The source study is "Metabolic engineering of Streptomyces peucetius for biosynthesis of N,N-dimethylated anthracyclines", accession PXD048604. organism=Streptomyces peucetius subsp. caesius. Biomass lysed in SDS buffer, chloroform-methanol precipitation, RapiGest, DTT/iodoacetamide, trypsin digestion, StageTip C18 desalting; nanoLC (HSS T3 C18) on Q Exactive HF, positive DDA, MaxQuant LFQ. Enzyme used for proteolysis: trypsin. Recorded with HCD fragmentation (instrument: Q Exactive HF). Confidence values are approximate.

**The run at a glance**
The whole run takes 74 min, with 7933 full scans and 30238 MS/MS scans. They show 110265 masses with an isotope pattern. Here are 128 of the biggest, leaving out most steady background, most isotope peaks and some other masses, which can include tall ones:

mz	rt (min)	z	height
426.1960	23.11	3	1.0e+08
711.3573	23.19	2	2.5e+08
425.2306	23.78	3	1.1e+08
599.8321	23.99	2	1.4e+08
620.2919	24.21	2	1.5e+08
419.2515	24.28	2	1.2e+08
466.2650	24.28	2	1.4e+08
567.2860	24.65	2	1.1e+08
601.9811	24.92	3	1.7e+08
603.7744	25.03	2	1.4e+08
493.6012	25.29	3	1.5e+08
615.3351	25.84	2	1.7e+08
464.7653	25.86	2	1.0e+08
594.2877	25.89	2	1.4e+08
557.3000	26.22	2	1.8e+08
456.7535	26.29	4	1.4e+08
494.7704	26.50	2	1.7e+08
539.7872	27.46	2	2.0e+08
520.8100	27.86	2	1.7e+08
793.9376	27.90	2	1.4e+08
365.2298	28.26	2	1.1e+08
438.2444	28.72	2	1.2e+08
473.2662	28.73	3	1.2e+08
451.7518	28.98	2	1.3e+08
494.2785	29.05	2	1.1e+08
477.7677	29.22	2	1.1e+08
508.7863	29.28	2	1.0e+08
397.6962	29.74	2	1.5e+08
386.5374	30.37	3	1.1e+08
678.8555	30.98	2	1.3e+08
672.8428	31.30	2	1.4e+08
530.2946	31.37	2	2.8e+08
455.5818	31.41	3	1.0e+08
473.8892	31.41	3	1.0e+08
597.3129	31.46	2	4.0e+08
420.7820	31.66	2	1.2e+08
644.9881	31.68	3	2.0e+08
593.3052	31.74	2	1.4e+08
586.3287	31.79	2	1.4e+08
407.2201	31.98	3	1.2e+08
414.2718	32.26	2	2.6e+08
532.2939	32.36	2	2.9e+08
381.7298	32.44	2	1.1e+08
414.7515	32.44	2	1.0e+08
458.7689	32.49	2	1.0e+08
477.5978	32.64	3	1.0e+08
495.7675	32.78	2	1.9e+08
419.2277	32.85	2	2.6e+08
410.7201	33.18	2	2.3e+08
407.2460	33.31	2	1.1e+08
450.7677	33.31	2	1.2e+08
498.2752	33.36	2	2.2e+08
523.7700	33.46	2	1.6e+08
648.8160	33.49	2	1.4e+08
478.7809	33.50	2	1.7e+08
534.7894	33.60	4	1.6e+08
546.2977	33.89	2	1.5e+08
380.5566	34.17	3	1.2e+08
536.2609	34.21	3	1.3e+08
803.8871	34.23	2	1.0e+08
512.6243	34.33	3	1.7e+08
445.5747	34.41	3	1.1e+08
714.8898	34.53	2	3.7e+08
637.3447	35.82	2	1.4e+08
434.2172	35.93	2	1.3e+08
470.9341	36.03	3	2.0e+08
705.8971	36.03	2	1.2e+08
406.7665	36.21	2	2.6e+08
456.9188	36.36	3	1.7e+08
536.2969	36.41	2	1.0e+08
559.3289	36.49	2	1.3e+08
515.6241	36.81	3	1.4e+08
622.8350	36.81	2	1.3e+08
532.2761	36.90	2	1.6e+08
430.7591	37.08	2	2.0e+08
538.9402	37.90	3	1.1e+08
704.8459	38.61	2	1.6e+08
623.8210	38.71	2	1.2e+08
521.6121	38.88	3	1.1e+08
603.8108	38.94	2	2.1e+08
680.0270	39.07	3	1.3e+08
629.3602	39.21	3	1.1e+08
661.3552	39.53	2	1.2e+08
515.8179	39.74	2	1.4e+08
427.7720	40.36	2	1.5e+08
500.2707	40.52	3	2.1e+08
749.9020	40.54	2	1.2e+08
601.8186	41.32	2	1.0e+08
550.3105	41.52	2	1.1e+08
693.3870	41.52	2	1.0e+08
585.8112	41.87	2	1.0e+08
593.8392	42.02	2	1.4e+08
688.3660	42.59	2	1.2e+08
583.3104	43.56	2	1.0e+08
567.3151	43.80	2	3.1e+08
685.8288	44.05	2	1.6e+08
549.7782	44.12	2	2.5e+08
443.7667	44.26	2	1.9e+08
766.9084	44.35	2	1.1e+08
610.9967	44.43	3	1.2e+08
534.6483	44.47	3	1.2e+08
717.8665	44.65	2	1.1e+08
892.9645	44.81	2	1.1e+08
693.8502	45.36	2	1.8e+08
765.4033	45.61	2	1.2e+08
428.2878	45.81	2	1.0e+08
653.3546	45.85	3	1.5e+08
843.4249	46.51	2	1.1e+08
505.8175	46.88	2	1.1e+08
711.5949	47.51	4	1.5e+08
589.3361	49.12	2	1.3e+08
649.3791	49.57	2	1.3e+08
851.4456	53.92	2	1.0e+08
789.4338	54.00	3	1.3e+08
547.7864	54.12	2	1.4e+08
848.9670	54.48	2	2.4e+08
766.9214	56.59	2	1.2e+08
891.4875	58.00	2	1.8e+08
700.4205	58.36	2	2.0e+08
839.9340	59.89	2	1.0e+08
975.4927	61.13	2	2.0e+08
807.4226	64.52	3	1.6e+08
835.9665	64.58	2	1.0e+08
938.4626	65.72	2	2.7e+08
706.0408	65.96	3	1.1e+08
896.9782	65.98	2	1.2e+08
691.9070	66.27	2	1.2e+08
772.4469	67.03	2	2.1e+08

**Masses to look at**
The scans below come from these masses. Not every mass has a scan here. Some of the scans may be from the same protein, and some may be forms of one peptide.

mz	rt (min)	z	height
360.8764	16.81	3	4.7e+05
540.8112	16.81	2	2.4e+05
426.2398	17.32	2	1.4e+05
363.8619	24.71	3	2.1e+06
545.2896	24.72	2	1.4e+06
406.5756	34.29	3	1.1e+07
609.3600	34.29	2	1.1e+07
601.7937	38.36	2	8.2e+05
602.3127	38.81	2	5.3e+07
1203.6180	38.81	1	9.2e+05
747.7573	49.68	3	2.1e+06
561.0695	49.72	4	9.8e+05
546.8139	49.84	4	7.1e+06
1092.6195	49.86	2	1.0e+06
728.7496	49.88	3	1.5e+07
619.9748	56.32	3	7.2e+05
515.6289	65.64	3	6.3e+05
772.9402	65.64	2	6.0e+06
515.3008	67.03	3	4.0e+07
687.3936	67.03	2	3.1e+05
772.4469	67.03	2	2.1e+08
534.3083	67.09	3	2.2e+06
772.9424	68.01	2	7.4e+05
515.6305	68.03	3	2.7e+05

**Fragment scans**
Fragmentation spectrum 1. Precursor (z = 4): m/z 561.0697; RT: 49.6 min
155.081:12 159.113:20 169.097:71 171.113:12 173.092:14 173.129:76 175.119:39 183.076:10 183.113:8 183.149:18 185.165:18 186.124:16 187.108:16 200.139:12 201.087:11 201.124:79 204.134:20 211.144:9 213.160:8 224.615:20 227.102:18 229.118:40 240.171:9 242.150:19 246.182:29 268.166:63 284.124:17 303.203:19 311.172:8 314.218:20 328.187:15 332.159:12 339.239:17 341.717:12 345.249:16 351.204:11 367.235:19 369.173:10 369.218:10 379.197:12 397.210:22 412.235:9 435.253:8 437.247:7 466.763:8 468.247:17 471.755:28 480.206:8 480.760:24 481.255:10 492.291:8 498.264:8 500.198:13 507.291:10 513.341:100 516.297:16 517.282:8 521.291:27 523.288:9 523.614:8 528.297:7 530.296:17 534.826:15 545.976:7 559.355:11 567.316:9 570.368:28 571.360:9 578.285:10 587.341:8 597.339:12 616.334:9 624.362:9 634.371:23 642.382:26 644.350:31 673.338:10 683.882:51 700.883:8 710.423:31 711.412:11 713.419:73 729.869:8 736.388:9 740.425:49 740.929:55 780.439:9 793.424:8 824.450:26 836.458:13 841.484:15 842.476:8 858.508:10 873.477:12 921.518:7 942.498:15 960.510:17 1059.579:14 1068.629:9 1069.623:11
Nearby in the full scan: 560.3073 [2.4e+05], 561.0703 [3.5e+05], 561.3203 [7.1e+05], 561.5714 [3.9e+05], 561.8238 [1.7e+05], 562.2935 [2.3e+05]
Fragment annotation: y2 at 246.182 | y3 at 345.249 | y3++ at 173.129 | y5 at 513.341 | y6 at 642.382 | y7 at 713.419 | y8 at 841.484 | b2 at 314.218 | b5 at 597.339 | b6 at 710.423 | b7 at 873.477 | b7++ at 437.247 | b8 at 960.510 | b8++ at 480.760 | b9 at 1059.579 | b9++ at 530.296 | b11++ at 644.350 | b12++ at 700.883 | y6-H2O at 624.362 | y8-NH3 at 824.450 | y8-H2O++ at 412.235 | y16-H2O++ at 842.476 | b4-NH3 at 523.288 | b8-H2O at 942.498 | b8-H2O++ at 471.755 | b9-H2O++ at 521.291 | internal-PAV at 268.166 | internal-PEG at 284.124 | internal-VID at 328.187 | internal-PAVV at 367.235 | internal-PEGI at 397.210
Matches:
#1 K(cam)KPEGIYSVIDLQAEPAVVK (65%)
#2 (cam)-KKPEGIYSVIDLQAEPAVVK (20%)
#3 KK(cam)PEGIYSVIDLQAEPAVVK (5%)
Source protein: Small ribosomal subunit protein bS6 (rpsF, A0ABY6IBE3)

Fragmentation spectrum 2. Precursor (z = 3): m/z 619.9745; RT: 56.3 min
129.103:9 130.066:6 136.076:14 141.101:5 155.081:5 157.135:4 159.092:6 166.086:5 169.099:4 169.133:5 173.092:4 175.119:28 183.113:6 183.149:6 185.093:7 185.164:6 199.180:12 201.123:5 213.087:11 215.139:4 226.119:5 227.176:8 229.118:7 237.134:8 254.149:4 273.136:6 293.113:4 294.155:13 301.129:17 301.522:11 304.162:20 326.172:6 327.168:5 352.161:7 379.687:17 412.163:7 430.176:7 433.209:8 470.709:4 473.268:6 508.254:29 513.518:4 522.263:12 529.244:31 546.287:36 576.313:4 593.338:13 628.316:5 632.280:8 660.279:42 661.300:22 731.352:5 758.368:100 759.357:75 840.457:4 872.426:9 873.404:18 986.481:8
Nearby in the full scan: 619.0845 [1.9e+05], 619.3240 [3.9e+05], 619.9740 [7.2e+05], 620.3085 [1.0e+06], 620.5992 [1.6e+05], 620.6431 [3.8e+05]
Fragment annotation: y1 at 175.119 | y2 at 304.162 | y3 at 433.209 | y4 at 546.287 | y6 at 758.368 | y6++ at 379.687 | y7 at 873.404 | y8 at 986.481 | b2 at 301.129 | b3 at 430.176 | b4 at 529.244 | b5 at 660.279 | b6 at 759.357 | b7 at 872.426 | b3-H2O at 412.163 | a2 at 273.136 | a6 at 731.352 | internal-DP-CO at 185.093 | internal-IL-CO at 199.180 | internal-EV-CO at 201.123 | internal-DP at 213.087 | internal-IL at 227.176 | internal-EV at 229.118 | internal-YE at 293.113 | internal-LDP at 326.172 | imm. Y at 136.076
Matches:
#1 HYEVMVILDPDLEER (99%)
Source protein: Small ribosomal subunit protein bS6 (rpsF, A0ABY6IBE3)

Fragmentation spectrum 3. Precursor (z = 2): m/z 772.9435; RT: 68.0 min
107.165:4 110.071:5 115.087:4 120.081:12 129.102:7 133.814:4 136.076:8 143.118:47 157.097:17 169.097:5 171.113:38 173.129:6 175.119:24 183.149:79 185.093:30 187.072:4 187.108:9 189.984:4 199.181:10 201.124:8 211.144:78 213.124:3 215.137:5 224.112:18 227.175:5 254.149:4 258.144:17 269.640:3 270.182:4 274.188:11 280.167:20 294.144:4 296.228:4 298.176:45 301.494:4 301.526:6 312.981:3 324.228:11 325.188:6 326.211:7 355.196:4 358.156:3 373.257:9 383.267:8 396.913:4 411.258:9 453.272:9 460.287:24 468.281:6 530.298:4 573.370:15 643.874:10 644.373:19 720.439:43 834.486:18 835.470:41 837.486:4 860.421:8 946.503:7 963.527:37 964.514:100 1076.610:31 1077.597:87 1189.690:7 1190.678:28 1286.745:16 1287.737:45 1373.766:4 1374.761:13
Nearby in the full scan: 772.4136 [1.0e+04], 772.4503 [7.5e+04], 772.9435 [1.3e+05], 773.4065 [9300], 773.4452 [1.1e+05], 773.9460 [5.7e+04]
Fragment annotation: y1 at 175.119 | y2 at 274.188 | y3 at 373.257 | y4 at 460.287 | y5 at 573.370 | y6 at 720.439 | y7 at 835.470 | y8 at 964.514 | y9 at 1077.597 | y10 at 1190.678 | y11 at 1287.737 | y11++ at 644.373 | y12 at 1374.761 | b2 at 171.113 | b3 at 258.144 | b4 at 355.196 | b5 at 468.281 | y8-H2O at 946.503 | y9-H2O++ at 530.298 | a2 at 143.118 | internal-SP-CO at 157.097 | internal-VS-H2O at 169.097 | internal-LS-CO at 173.129 | internal-PL-CO at 183.149 | internal-SP at 185.093 | internal-VS at 187.108 | internal-LI-CO at 199.181 | internal-LS at 201.124 | internal-PL at 211.144 | internal-LI at 227.175 | internal-SPL-H2O at 280.167 | internal-SPL at 298.176 | internal-PLI at 324.228 | internal-SPLI at 411.258 | internal-PLIE at 453.272 | imm. F at 120.081
Matches:
#1 AVSPLIEN(deam)FLSVVR (98%)
Source protein: Small ribosomal subunit protein bS6 (rpsF, A0ABY6IBE3)

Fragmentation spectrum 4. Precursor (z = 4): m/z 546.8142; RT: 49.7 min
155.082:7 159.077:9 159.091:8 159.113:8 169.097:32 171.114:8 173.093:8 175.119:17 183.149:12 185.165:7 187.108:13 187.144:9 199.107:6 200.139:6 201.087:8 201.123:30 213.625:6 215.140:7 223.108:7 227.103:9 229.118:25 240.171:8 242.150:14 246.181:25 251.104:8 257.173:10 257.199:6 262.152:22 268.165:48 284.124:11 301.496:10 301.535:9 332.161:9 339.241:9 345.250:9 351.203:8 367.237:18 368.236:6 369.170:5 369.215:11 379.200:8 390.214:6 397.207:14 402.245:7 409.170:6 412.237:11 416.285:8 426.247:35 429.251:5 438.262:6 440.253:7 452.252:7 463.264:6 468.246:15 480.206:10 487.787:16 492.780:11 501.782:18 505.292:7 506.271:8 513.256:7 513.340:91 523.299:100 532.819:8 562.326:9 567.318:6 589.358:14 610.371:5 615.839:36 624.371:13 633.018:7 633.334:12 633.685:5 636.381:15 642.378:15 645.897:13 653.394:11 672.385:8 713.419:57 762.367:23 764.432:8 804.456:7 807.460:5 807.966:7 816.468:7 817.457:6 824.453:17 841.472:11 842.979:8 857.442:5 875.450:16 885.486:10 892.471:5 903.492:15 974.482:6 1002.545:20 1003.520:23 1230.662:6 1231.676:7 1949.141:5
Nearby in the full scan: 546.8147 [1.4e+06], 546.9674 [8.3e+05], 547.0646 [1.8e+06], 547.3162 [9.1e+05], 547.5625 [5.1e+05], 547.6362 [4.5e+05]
Fragment annotation: y2 at 246.181 | y3 at 345.250 | y4 at 416.285 | y5 at 513.340 | y5++ at 257.173 | y6 at 642.378 | y7 at 713.419 | y8 at 841.472 | b2 at 257.199 | b4++ at 242.150 | b6 at 653.394 | b7 at 816.468 | b8 at 903.492 | b8++ at 452.252 | b9 at 1002.545 | b9++ at 501.782 | b11 at 1230.662 | b11++ at 615.839 | b12++ at 672.385 | y6-H2O at 624.371 | y8-NH3 at 824.453 | y8-H2O++ at 412.237 | b2-NH3 at 240.171 | b5-NH3++ at 262.152 | b6-NH3 at 636.381 | b8-H2O at 885.486 | b9-H2O++ at 492.780 | internal-PAV at 268.165 | internal-PEG at 284.124 | internal-PEGI at 397.207 | b11 isotope at 1231.676
Matches:
#1 KKPEGIYSVIDLQAEPAVVK (99%)
Source protein: Small ribosomal subunit protein bS6 (rpsF, A0ABY6IBE3)
Probable second peptide in the scan: KLDFEEIQIPPGPR, charge 3, m/z 546.97; its peaks: y1 at 175.119 | y4 at 426.247 | y5 at 523.299 | b6 at 762.367 | b7 at 875.450

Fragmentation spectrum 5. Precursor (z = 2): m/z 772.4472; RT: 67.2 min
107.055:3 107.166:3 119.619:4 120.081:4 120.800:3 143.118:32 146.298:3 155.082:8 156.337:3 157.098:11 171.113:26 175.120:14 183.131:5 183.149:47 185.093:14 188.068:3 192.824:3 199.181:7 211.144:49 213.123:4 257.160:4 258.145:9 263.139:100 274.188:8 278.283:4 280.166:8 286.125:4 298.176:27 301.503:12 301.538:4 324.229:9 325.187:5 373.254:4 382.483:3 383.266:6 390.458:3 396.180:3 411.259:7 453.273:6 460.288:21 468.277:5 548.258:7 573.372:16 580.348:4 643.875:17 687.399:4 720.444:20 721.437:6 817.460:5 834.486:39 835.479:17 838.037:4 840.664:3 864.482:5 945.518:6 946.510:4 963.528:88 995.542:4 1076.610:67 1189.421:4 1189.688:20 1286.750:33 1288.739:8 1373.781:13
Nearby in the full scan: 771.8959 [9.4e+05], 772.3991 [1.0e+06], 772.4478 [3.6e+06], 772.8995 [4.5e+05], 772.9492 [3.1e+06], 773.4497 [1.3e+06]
Against scan 3, the neutral mass is about 0.99 Da lighter. The peaks in common include that scan's b2, b3, y1, y2, y3, y4, y5 and y6. Moved by the same mass: that scan's y7 to 834.486, y8 to 963.528, y9 to 1076.610, y10 to 1189.688, y11 to 1286.750.
Fragment annotation: y1 at 175.120 | y2 at 274.188 | y3 at 373.254 | y4 at 460.288 | y5 at 573.372 | y6 at 720.444 | y7 at 834.486 | y8 at 963.528 | y9 at 1076.610 | y10 at 1189.688 | y11 at 1286.750 | y11++ at 643.875 | y12 at 1373.781 | y12++ at 687.399 | b2 at 171.113 | b3 at 258.145 | y2-NH3 at 257.160 | y7-NH3 at 817.460 | y8-H2O at 945.518 | y8-NH3 at 946.510 | a2 at 143.118 | internal-SP-CO at 157.098 | internal-PL-CO at 183.149 | internal-SP at 185.093 | internal-PL at 211.144 | internal-SPL-H2O at 280.166 | internal-SPL at 298.176 | internal-PLI at 324.229 | internal-SPLI at 411.259 | internal-PLIE at 453.273 | imm. F at 120.081
Matches:
#1 AVSPLIENFLSVVR (99%)
Source protein: Small ribosomal subunit protein bS6 (rpsF, A0ABY6IBE3)

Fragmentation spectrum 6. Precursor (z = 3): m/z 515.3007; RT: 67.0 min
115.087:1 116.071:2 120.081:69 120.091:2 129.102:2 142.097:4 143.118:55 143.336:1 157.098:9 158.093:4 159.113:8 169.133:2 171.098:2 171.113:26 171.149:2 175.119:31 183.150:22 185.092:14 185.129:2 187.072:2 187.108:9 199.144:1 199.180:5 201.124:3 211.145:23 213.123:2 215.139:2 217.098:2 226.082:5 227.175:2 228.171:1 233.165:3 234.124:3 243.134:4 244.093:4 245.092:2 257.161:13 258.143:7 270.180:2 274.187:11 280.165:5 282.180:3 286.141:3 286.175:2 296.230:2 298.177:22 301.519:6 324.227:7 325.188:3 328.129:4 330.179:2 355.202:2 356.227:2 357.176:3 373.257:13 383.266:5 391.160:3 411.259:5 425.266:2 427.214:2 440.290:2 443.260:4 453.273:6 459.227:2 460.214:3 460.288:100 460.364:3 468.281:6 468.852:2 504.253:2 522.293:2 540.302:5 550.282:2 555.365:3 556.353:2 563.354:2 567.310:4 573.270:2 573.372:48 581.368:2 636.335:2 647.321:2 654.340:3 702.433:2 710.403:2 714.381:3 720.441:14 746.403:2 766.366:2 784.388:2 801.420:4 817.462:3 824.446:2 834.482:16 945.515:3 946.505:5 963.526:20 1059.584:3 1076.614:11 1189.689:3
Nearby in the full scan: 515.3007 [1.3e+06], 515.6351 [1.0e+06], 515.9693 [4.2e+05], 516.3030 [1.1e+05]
Same neutral mass as scan 5, in a different charge state and at about the same time. Recurring here: scan 5's y3, y4, y5, y6, y7, y8, y9 and y10.
Fragment annotation: y1 at 175.119 | y2 at 274.187 | y3 at 373.257 | y4 at 460.288 | y5 at 573.372 | y6 at 720.441 | y7 at 834.482 | y8 at 963.526 | y9 at 1076.614 | y10 at 1189.689 | b2 at 171.113 | b3 at 258.143 | b4 at 355.202 | b5 at 468.281 | b6 at 581.368 | b7 at 710.403 | b8 at 824.446 | y1-NH3 at 158.093 | y2-NH3 at 257.161 | y3-NH3 at 356.227 | y4-NH3 at 443.260 | y5-H2O at 555.365 | y6-H2O at 702.433 | y7-NH3 at 817.462 | y8-H2O at 945.515 | y8-NH3 at 946.505 | y9-NH3 at 1059.584 | b6-H2O at 563.354 | a2 at 143.118 | a5 at 440.290 | internal-SP-CO at 157.098 | internal-VS-CO at 159.113 | internal-VV-CO at 171.149 | internal-PL-CO at 183.150 | internal-SP at 185.092 | internal-VS at 187.108 | internal-VV at 199.144 | internal-LI-CO at 199.180 | internal-LS at 201.124 | internal-PL at 211.145 | internal-IE-CO at 215.139 | internal-EN-H2O at 226.082 | internal-LI at 227.175 | internal-IE at 243.134 | internal-EN at 244.093 | internal-SPL-H2O at 280.165 | internal-SVV at 286.175 | internal-SPL at 298.177 | internal-PLI at 324.227 | internal-IEN at 357.176 | internal-ENF at 391.160 | internal-SPLI at 411.259 | internal-PLIE at 453.273 | internal-PLIEN at 567.310 | internal-PLIENF at 714.381 | imm. F at 120.081
Matches:
#1 AVSPLIENFLSVVR (99%)
Source protein: Small ribosomal subunit protein bS6 (rpsF, A0ABY6IBE3)

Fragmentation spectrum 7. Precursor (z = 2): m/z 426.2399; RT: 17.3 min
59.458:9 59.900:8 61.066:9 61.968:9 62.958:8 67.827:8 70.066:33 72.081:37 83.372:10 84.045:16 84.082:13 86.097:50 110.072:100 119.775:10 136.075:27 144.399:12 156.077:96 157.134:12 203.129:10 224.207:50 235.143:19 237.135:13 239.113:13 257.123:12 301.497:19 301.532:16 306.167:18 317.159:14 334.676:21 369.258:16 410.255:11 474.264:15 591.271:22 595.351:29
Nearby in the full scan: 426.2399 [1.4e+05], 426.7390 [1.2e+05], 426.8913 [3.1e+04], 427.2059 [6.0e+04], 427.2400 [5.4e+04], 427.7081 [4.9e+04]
Fragment annotation: y1 at 156.077 | y2 at 257.123 | b3 at 369.258 | b5 at 595.351 | y2-H2O at 239.113 | imm. P at 70.066 | imm. V at 72.081 | imm. E-H2O at 84.045 | imm. L/I at 86.097 | imm. H at 110.072
Matches:
#1 VLRPETH (90%)
Source protein: Small ribosomal subunit protein bS6 (rpsF, A0ABY6IBE3)

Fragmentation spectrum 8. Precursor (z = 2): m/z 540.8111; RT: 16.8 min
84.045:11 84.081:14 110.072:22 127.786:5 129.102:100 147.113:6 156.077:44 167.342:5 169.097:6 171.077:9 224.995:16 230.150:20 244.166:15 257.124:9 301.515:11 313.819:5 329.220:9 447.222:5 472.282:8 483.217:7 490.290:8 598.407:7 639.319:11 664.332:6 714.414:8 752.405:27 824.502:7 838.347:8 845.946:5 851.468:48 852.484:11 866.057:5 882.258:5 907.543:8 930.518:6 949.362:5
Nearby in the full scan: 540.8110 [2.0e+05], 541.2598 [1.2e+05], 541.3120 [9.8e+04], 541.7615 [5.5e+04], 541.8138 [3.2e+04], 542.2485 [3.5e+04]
Relative to scan 7, the neutral mass is about 229.14 Da heavier. Shared peaks include that scan's y1 and y2. Shifted by that mass: scan 7's b3 to 598.407 (b5 here), b5 to 824.502 (b7 here).
Fragment annotation: y1 at 156.077 | y2 at 257.124 | y4 at 483.217 | y5 at 639.319 | y6 at 752.405 | y7 at 851.468 | y8++ at 490.290 | b2 at 230.150 | b3 at 329.220 | b5 at 598.407 | b7 at 824.502 | b8-H2O at 907.543 | imm. E-H2O at 84.045 | imm. K-NH3 at 84.081 | imm. H at 110.072
Matches:
#1 TKVLRPETH (99%)
Source protein: Small ribosomal subunit protein bS6 (rpsF, A0ABY6IBE3)

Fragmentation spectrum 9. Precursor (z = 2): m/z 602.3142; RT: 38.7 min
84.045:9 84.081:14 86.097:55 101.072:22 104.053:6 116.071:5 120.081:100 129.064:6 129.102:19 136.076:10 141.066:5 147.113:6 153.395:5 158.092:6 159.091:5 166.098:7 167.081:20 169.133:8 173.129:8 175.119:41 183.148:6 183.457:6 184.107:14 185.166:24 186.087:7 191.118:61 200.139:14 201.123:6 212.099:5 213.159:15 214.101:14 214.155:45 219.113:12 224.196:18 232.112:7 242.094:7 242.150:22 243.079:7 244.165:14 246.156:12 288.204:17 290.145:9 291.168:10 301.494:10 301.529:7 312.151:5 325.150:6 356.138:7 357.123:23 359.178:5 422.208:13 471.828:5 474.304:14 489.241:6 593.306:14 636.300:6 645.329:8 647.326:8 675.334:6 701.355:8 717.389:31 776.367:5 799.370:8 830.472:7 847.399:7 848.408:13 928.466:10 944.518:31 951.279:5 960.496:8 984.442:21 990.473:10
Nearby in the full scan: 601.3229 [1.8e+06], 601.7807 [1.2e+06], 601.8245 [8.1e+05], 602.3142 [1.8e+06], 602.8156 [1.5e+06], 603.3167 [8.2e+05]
Fragment annotation: y1 at 175.119 | y2 at 288.204 | y4 at 474.304 | y6 at 717.389 | y7 at 830.472 | y8 at 944.518 | y1-NH3 at 158.092 | b2-H2O at 242.094 | b2-NH3 at 243.079 | b3-H2O at 356.138 | b3-NH3 at 357.123 | a1 at 101.072 | a2 at 232.112 | precursor-H2O++ at 593.306 | internal-MNL at 359.178 | imm. E-H2O at 84.045 | imm. L/I at 86.097 | imm. M at 104.053
Matches:
#1 QMNLNESVLR (99%)
Source protein: Small ribosomal subunit protein bS6 (rpsF, A0ABY6IBE3)

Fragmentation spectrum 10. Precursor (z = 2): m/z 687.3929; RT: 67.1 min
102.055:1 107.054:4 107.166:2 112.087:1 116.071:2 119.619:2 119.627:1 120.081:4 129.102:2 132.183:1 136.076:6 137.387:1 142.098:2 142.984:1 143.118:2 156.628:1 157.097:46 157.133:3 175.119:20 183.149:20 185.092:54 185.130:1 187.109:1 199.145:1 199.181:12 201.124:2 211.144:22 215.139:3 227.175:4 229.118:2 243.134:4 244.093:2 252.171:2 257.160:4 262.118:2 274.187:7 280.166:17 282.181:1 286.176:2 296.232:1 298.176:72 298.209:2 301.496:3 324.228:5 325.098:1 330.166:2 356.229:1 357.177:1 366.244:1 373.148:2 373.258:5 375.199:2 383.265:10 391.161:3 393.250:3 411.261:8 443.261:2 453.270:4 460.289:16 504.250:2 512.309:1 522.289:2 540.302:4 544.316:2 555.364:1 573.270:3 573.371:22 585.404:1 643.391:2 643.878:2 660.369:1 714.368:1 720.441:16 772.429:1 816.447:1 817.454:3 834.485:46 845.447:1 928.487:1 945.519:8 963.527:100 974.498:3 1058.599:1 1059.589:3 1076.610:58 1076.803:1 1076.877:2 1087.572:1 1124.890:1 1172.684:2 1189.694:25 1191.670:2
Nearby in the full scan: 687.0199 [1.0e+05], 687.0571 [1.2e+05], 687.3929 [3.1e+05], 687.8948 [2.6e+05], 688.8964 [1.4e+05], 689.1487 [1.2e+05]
Against scan 5, this peptide measures about 170.11 Da lighter. The two peak together, so the shorter may have broken off the longer in the ion source. Recurring here: that scan's y4, y5, y6, y7, y8, y9, y10 and y11++.
Fragment annotation: y1 at 175.119 | y2 at 274.187 | y3 at 373.258 | y4 at 460.289 | y5 at 573.371 | y6 at 720.441 | y7 at 834.485 | y8 at 963.527 | y9 at 1076.610 | y10 at 1189.694 | y11++ at 643.878 | b2 at 185.092 | b3 at 298.176 | b4 at 411.261 | b5 at 540.302 | y2-NH3 at 257.160 | y3-NH3 at 356.229 | y4-NH3 at 443.261 | y5-H2O at 555.364 | y7-NH3 at 817.454 | y8-H2O at 945.519 | y9-H2O at 1058.599 | y9-NH3 at 1059.589 | b3-H2O at 280.166 | b4-H2O at 393.250 | b5-H2O at 522.289 | a2 at 157.097 | a4 at 383.265 | a5 at 512.309 | internal-PL-CO at 183.149 | internal-SV at 187.109 | internal-VV at 199.145 | internal-LI-CO at 199.181 | internal-LS at 201.124 | internal-PL at 211.144 | internal-IE-CO at 215.139 | internal-LI at 227.175 | internal-IE at 243.134 | internal-EN at 244.093 | internal-NF at 262.118 | internal-SVV at 286.176 | internal-PLI at 324.228 | internal-IEN at 357.177 | internal-ENF-H2O at 373.148 | internal-ENF at 391.161 | internal-PLIE at 453.270 | imm. E at 102.055 | imm. R-NH3 at 112.087 | imm. F at 120.081
Matches:
#1 SPLIENFLSVVR (99%)
Source protein: Small ribosomal subunit protein bS6 (rpsF, A0ABY6IBE3)

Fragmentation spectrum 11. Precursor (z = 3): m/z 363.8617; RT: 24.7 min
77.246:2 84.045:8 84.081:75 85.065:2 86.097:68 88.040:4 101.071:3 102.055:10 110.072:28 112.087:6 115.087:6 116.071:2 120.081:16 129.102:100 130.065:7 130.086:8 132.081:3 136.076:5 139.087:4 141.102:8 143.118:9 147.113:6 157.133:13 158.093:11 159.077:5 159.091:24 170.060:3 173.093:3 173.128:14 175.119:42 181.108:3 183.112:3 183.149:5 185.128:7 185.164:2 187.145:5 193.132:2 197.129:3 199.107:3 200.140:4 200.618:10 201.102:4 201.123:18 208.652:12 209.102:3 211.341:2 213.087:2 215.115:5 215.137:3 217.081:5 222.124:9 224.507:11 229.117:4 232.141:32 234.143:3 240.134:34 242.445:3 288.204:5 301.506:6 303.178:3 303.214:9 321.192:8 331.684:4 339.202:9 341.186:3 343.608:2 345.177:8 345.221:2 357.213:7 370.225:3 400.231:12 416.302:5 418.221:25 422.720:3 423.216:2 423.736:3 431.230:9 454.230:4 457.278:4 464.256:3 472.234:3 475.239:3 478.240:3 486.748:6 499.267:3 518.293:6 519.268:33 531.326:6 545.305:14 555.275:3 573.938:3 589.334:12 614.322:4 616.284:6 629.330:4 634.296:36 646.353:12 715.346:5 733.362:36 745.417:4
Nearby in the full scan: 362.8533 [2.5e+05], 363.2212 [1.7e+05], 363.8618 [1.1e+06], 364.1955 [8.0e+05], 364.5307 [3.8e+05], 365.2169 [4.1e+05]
Fragment annotation: y1 at 175.119 | y2 at 232.141 | y3 at 418.221 | y4 at 519.268 | y5 at 634.296 | y6 at 733.362 | y7++ at 431.230 | b2 at 229.117 | b3 at 357.213 | y1-NH3 at 158.093 | y2-NH3 at 215.115 | y3-NH3++ at 201.102 | y5-H2O at 616.284 | y6-H2O at 715.346 | y7-NH3++ at 422.720 | y8-H2O++ at 486.748 | b3-H2O at 339.202 | a2 at 201.123 | imm. E-H2O at 84.045 | imm. K-NH3 at 84.081 | imm. D at 88.040 | imm. E at 102.055 | imm. R-NH3 at 112.087 | imm. W at 159.091
Matches:
#1 VEKVDTWGR (99%)
Source protein: Small ribosomal subunit protein bS6 (rpsF, A0ABY6IBE3)

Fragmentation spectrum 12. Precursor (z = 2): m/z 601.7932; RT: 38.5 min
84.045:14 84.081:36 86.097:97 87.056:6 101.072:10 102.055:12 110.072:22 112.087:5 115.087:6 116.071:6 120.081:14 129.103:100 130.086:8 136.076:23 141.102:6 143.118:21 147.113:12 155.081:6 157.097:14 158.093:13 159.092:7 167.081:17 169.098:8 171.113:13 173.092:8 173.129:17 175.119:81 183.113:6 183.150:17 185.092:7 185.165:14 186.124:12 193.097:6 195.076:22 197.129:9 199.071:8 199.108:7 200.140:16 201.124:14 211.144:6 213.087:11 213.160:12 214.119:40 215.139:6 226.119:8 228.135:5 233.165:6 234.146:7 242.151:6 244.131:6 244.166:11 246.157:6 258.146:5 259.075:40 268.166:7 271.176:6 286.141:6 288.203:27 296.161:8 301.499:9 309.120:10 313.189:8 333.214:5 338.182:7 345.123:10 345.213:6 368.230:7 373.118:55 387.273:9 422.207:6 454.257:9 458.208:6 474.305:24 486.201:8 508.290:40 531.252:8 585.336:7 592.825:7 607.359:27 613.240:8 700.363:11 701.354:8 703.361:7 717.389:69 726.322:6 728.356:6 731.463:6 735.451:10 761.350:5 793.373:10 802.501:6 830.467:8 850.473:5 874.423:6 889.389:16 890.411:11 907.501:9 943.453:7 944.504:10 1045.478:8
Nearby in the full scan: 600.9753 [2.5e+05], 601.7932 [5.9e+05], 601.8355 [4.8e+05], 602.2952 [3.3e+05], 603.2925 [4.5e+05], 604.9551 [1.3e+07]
Against scan 9, the neutral mass is about 1.04 Da lighter. Shared peaks include that scan's y1, y2, y4, y6 and y7.
Fragment annotation: y1 at 175.119 | y2 at 288.203 | y3 at 387.273 | y4 at 474.305 | y6 at 717.389 | y7 at 830.467 | b2 at 259.075 | b3 at 373.118 | b4 at 486.201 | y1-NH3 at 158.093 | y2-NH3 at 271.176 | y5-H2O at 585.336 | y6-NH3 at 700.363 | b2-CH4SO at 195.076 | b3-CH4SO at 309.120 | b4-CH4SO at 422.207 | a1 at 84.045 | a3 at 345.123 | a4 at 458.208 | imm. L/I at 86.097 | imm. N at 87.056 | imm. Q at 101.072 | imm. E at 102.055 | imm. R-NH3 at 112.087
Matches:
#1 (pyro)-QM(ox)NLNESVLR (90%)
Source protein: Small ribosomal subunit protein bS6 (rpsF, A0ABY6IBE3)

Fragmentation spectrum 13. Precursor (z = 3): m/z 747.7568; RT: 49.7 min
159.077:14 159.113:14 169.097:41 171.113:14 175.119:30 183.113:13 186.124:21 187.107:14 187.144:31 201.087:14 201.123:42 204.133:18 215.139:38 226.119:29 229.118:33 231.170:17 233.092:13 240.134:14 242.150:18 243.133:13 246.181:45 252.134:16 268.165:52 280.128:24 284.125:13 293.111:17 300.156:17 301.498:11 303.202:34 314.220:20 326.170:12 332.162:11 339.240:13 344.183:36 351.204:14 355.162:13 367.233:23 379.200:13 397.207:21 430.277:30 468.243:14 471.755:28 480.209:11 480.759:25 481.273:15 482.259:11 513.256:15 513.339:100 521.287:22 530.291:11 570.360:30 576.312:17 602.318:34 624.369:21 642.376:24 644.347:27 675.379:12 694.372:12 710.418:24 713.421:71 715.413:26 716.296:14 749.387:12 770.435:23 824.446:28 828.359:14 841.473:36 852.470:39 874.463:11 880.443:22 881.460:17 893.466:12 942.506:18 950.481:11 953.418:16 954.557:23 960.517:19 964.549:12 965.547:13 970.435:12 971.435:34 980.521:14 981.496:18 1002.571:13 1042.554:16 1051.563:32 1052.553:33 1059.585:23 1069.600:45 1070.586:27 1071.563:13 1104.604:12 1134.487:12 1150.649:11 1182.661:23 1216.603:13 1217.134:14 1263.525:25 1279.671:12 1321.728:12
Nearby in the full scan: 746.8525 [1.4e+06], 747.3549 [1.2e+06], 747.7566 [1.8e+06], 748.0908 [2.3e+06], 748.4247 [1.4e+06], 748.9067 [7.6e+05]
Fragment annotation: y2 at 246.181 | y5 at 513.339 | y6 at 642.376 | y7 at 713.421 | y8 at 841.473 | y9 at 954.557 | y10 at 1069.600 | y11 at 1182.661 | b1 at 186.124 | b2 at 314.220 | b6 at 710.418 | b8 at 960.517 | b8++ at 480.759 | b9 at 1059.585 | b9++ at 530.291 | b11++ at 644.347 | y6-H2O at 624.369 | y8-NH3 at 824.446 | y10-H2O at 1051.563 | y10-NH3 at 1052.553 | b8-H2O at 942.506 | b8-H2O++ at 471.755 | b9-NH3 at 1042.554 | b9-H2O++ at 521.287 | internal-PAV at 268.165 | internal-PEG at 284.125 | internal-EGI at 300.156 | internal-PAVV at 367.233 | internal-PEGI at 397.207
Matches:
#1 (cam)-KKPEGIYSVIDLQAEPAVVK (50%)
#2 K(cam)KPEGIYSVIDLQAEPAVVK (40%)
Source protein: Small ribosomal subunit protein bS6 (rpsF, A0ABY6IBE3)

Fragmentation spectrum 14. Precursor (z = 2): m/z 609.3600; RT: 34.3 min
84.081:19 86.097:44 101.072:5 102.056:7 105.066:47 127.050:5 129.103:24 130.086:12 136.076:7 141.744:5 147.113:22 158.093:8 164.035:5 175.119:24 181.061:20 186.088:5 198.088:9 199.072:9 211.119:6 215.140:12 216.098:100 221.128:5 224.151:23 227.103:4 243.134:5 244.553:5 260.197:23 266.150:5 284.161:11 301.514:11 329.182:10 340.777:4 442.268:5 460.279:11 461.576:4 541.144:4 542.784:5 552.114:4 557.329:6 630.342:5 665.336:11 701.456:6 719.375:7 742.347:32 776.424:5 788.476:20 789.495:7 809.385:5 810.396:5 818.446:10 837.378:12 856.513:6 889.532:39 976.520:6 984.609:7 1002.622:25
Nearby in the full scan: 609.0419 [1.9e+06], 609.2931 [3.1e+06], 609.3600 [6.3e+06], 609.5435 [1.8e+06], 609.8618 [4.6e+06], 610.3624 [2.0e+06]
Fragment annotation: y1 at 147.113 | y2 at 260.197 | y4 at 460.279 | y6 at 701.456 | y8 at 889.532 | y9 at 1002.622 | b2 at 216.098 | b3 at 329.182 | b6 at 630.342 | y1-H2O at 129.103 | y1-NH3 at 130.086 | y4-H2O at 442.268 | y9-H2O at 984.609 | y10-NH3++ at 557.329 | b2-H2O at 198.088 | b2-NH3 at 199.072 | internal-LT at 215.140 | internal-EL at 243.134 | imm. K-NH3 at 84.081 | imm. L/I at 86.097 | imm. Q at 101.072 | imm. E at 102.056
Matches:
#1 SQLTSLKAELK (99%)

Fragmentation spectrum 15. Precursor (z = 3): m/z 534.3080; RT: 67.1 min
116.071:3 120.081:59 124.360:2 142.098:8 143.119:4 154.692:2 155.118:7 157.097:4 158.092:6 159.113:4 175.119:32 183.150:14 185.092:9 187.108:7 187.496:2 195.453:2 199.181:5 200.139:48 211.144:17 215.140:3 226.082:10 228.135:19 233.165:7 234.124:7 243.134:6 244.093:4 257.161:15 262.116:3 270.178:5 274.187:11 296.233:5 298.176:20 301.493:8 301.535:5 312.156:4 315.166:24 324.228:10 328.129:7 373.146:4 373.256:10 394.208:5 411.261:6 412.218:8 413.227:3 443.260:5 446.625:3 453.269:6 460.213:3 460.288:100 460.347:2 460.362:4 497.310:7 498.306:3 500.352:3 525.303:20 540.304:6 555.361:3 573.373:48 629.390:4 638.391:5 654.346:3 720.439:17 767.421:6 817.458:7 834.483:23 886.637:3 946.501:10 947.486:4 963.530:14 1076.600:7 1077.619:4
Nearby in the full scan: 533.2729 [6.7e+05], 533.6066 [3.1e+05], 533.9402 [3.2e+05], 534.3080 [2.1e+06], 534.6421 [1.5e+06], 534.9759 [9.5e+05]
Relative to scan 6, the neutral mass is about 57.02 Da heavier. The peaks in common include that scan's y2, y3, y4, y5, y6, y7, y8 and y9. Moved by the same mass: scan 6's b2 to 228.135, b3 to 315.166, b4 to 412.218, b5 to 525.303, b6 to 638.391.
Fragment annotation: y1 at 175.119 | y2 at 274.187 | y3 at 373.256 | y4 at 460.288 | y5 at 573.373 | y6 at 720.439 | y7 at 834.483 | y8 at 963.530 | y9 at 1076.600 | b2 at 228.135 | b3 at 315.166 | b4 at 412.218 | b5 at 525.303 | b6 at 638.391 | b7 at 767.421 | y1-NH3 at 158.092 | y2-NH3 at 257.161 | y4-NH3 at 443.260 | y5-H2O at 555.361 | y7-NH3 at 817.458 | y8-NH3 at 946.501 | b4-H2O at 394.208 | a2 at 200.139 | a5 at 497.310 | internal-SP-CO at 157.097 | internal-VS-CO at 159.113 | internal-PL-CO at 183.150 | internal-SP at 185.092 | internal-VS at 187.108 | internal-PL at 211.144 | internal-IE-CO at 215.140 | internal-EN-H2O at 226.082 | internal-NF-CO at 234.124 | internal-IE at 243.134 | internal-EN at 244.093 | internal-NF at 262.116 | internal-SPL at 298.176 | internal-PLI at 324.228 | internal-SPLI at 411.261 | internal-PLIE at 453.269 | imm. F at 120.081
Matches:
#1 (cam)-AVSPLIENFLSVVR (75%)
Source protein: Small ribosomal subunit protein bS6 (rpsF, A0ABY6IBE3), if the peptide is right

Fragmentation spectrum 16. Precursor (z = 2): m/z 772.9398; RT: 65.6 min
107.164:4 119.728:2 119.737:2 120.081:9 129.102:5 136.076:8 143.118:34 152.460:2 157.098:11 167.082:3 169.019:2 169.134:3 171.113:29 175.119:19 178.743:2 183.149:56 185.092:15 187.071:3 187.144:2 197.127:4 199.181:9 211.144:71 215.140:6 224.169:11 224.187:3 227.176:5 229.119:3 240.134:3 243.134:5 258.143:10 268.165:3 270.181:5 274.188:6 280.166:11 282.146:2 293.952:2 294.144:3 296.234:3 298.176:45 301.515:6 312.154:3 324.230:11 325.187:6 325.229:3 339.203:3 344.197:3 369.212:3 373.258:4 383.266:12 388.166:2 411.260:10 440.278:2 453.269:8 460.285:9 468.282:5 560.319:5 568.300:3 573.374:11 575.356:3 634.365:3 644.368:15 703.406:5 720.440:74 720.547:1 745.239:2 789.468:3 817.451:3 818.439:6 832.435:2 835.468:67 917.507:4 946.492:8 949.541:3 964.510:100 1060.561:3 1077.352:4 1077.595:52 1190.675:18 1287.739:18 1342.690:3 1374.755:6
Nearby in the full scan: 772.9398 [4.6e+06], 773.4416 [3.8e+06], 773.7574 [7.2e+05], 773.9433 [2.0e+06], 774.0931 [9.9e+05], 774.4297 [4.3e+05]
Same precursor as scan 3, but 2 min earlier. Recurring here: scan 3's y6, y7, y8, y9, y10, y11, y11++ and y12.
Fragment annotation: y1 at 175.119 | y2 at 274.188 | y3 at 373.258 | y4 at 460.285 | y5 at 573.374 | y6 at 720.440 | y7 at 835.468 | y8 at 964.510 | y9 at 1077.595 | y10 at 1190.675 | y11 at 1287.739 | y11++ at 644.368 | y12 at 1374.755 | b2 at 171.113 | b3 at 258.143 | b5 at 468.282 | y6-NH3 at 703.406 | y7-H2O at 817.451 | y7-NH3 at 818.439 | y8-H2O at 946.492 | y9-NH3 at 1060.561 | b3-H2O at 240.134 | a2 at 143.118 | internal-SP-CO at 157.098 | internal-SP-H2O at 167.082 | internal-PL-CO at 183.149 | internal-SP at 185.092 | internal-LI-CO at 199.181 | internal-PL at 211.144 | internal-IE-CO at 215.140 | internal-LI at 227.176 | internal-IE at 243.134 | internal-SPL-H2O at 280.166 | internal-SPL at 298.176 | internal-PLI at 324.230 | internal-SPLI at 411.260 | internal-PLIE at 453.269 | internal-PLIEN(deam) at 568.300 | imm. F at 120.081
Matches:
#1 AVSPLIEN(deam)FLSVVR (99%)
Source protein: Small ribosomal subunit protein bS6 (rpsF, A0ABY6IBE3)

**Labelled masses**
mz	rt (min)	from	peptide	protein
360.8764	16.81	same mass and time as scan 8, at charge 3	TKVLRPETH	rpsF
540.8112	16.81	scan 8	TKVLRPETH	rpsF
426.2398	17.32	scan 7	VLRPETH	rpsF
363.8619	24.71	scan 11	VEKVDTWGR	rpsF
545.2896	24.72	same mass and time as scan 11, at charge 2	VEKVDTWGR	rpsF
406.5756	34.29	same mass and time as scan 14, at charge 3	SQLTSLKAELK	-
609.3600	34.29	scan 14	SQLTSLKAELK	-
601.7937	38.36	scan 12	(pyro)-QM(ox)NLNESVLR	rpsF
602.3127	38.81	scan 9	QMNLNESVLR	rpsF
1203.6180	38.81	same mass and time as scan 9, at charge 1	QMNLNESVLR	rpsF
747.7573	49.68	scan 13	(cam)-KKPEGIYSVIDLQAEPAVVK (site uncertain)	rpsF
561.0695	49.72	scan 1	K(cam)KPEGIYSVIDLQAEPAVVK (site uncertain)	rpsF
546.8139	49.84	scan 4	KKPEGIYSVIDLQAEPAVVK	rpsF
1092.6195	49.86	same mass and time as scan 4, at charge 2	KKPEGIYSVIDLQAEPAVVK	rpsF
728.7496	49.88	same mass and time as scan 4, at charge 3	KKPEGIYSVIDLQAEPAVVK	rpsF
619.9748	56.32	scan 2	HYEVMVILDPDLEER	rpsF
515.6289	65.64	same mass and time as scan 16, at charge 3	AVSPLIEN(deam)FLSVVR	rpsF
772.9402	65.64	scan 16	AVSPLIEN(deam)FLSVVR	rpsF
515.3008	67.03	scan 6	AVSPLIENFLSVVR	rpsF
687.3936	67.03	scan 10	SPLIENFLSVVR	rpsF
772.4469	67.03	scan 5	AVSPLIENFLSVVR	rpsF
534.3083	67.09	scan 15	(cam)-AVSPLIENFLSVVR (uncertain)	rpsF, if the peptide is right
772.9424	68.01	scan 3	AVSPLIEN(deam)FLSVVR	rpsF
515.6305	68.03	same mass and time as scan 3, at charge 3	AVSPLIEN(deam)FLSVVR	rpsF

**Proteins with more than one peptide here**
- Scans 1, 2, 3, 4, 5, 6, 7, 8, 9, 10, 11, 12, 13 and 16: 8 peptides of Small ribosomal subunit protein bS6 (rpsF, A0ABY6IBE3). These scans cover residues 3-31, 37-45, 54-73 and 78-96 of its 96 residues. Scan 15 may belong here too.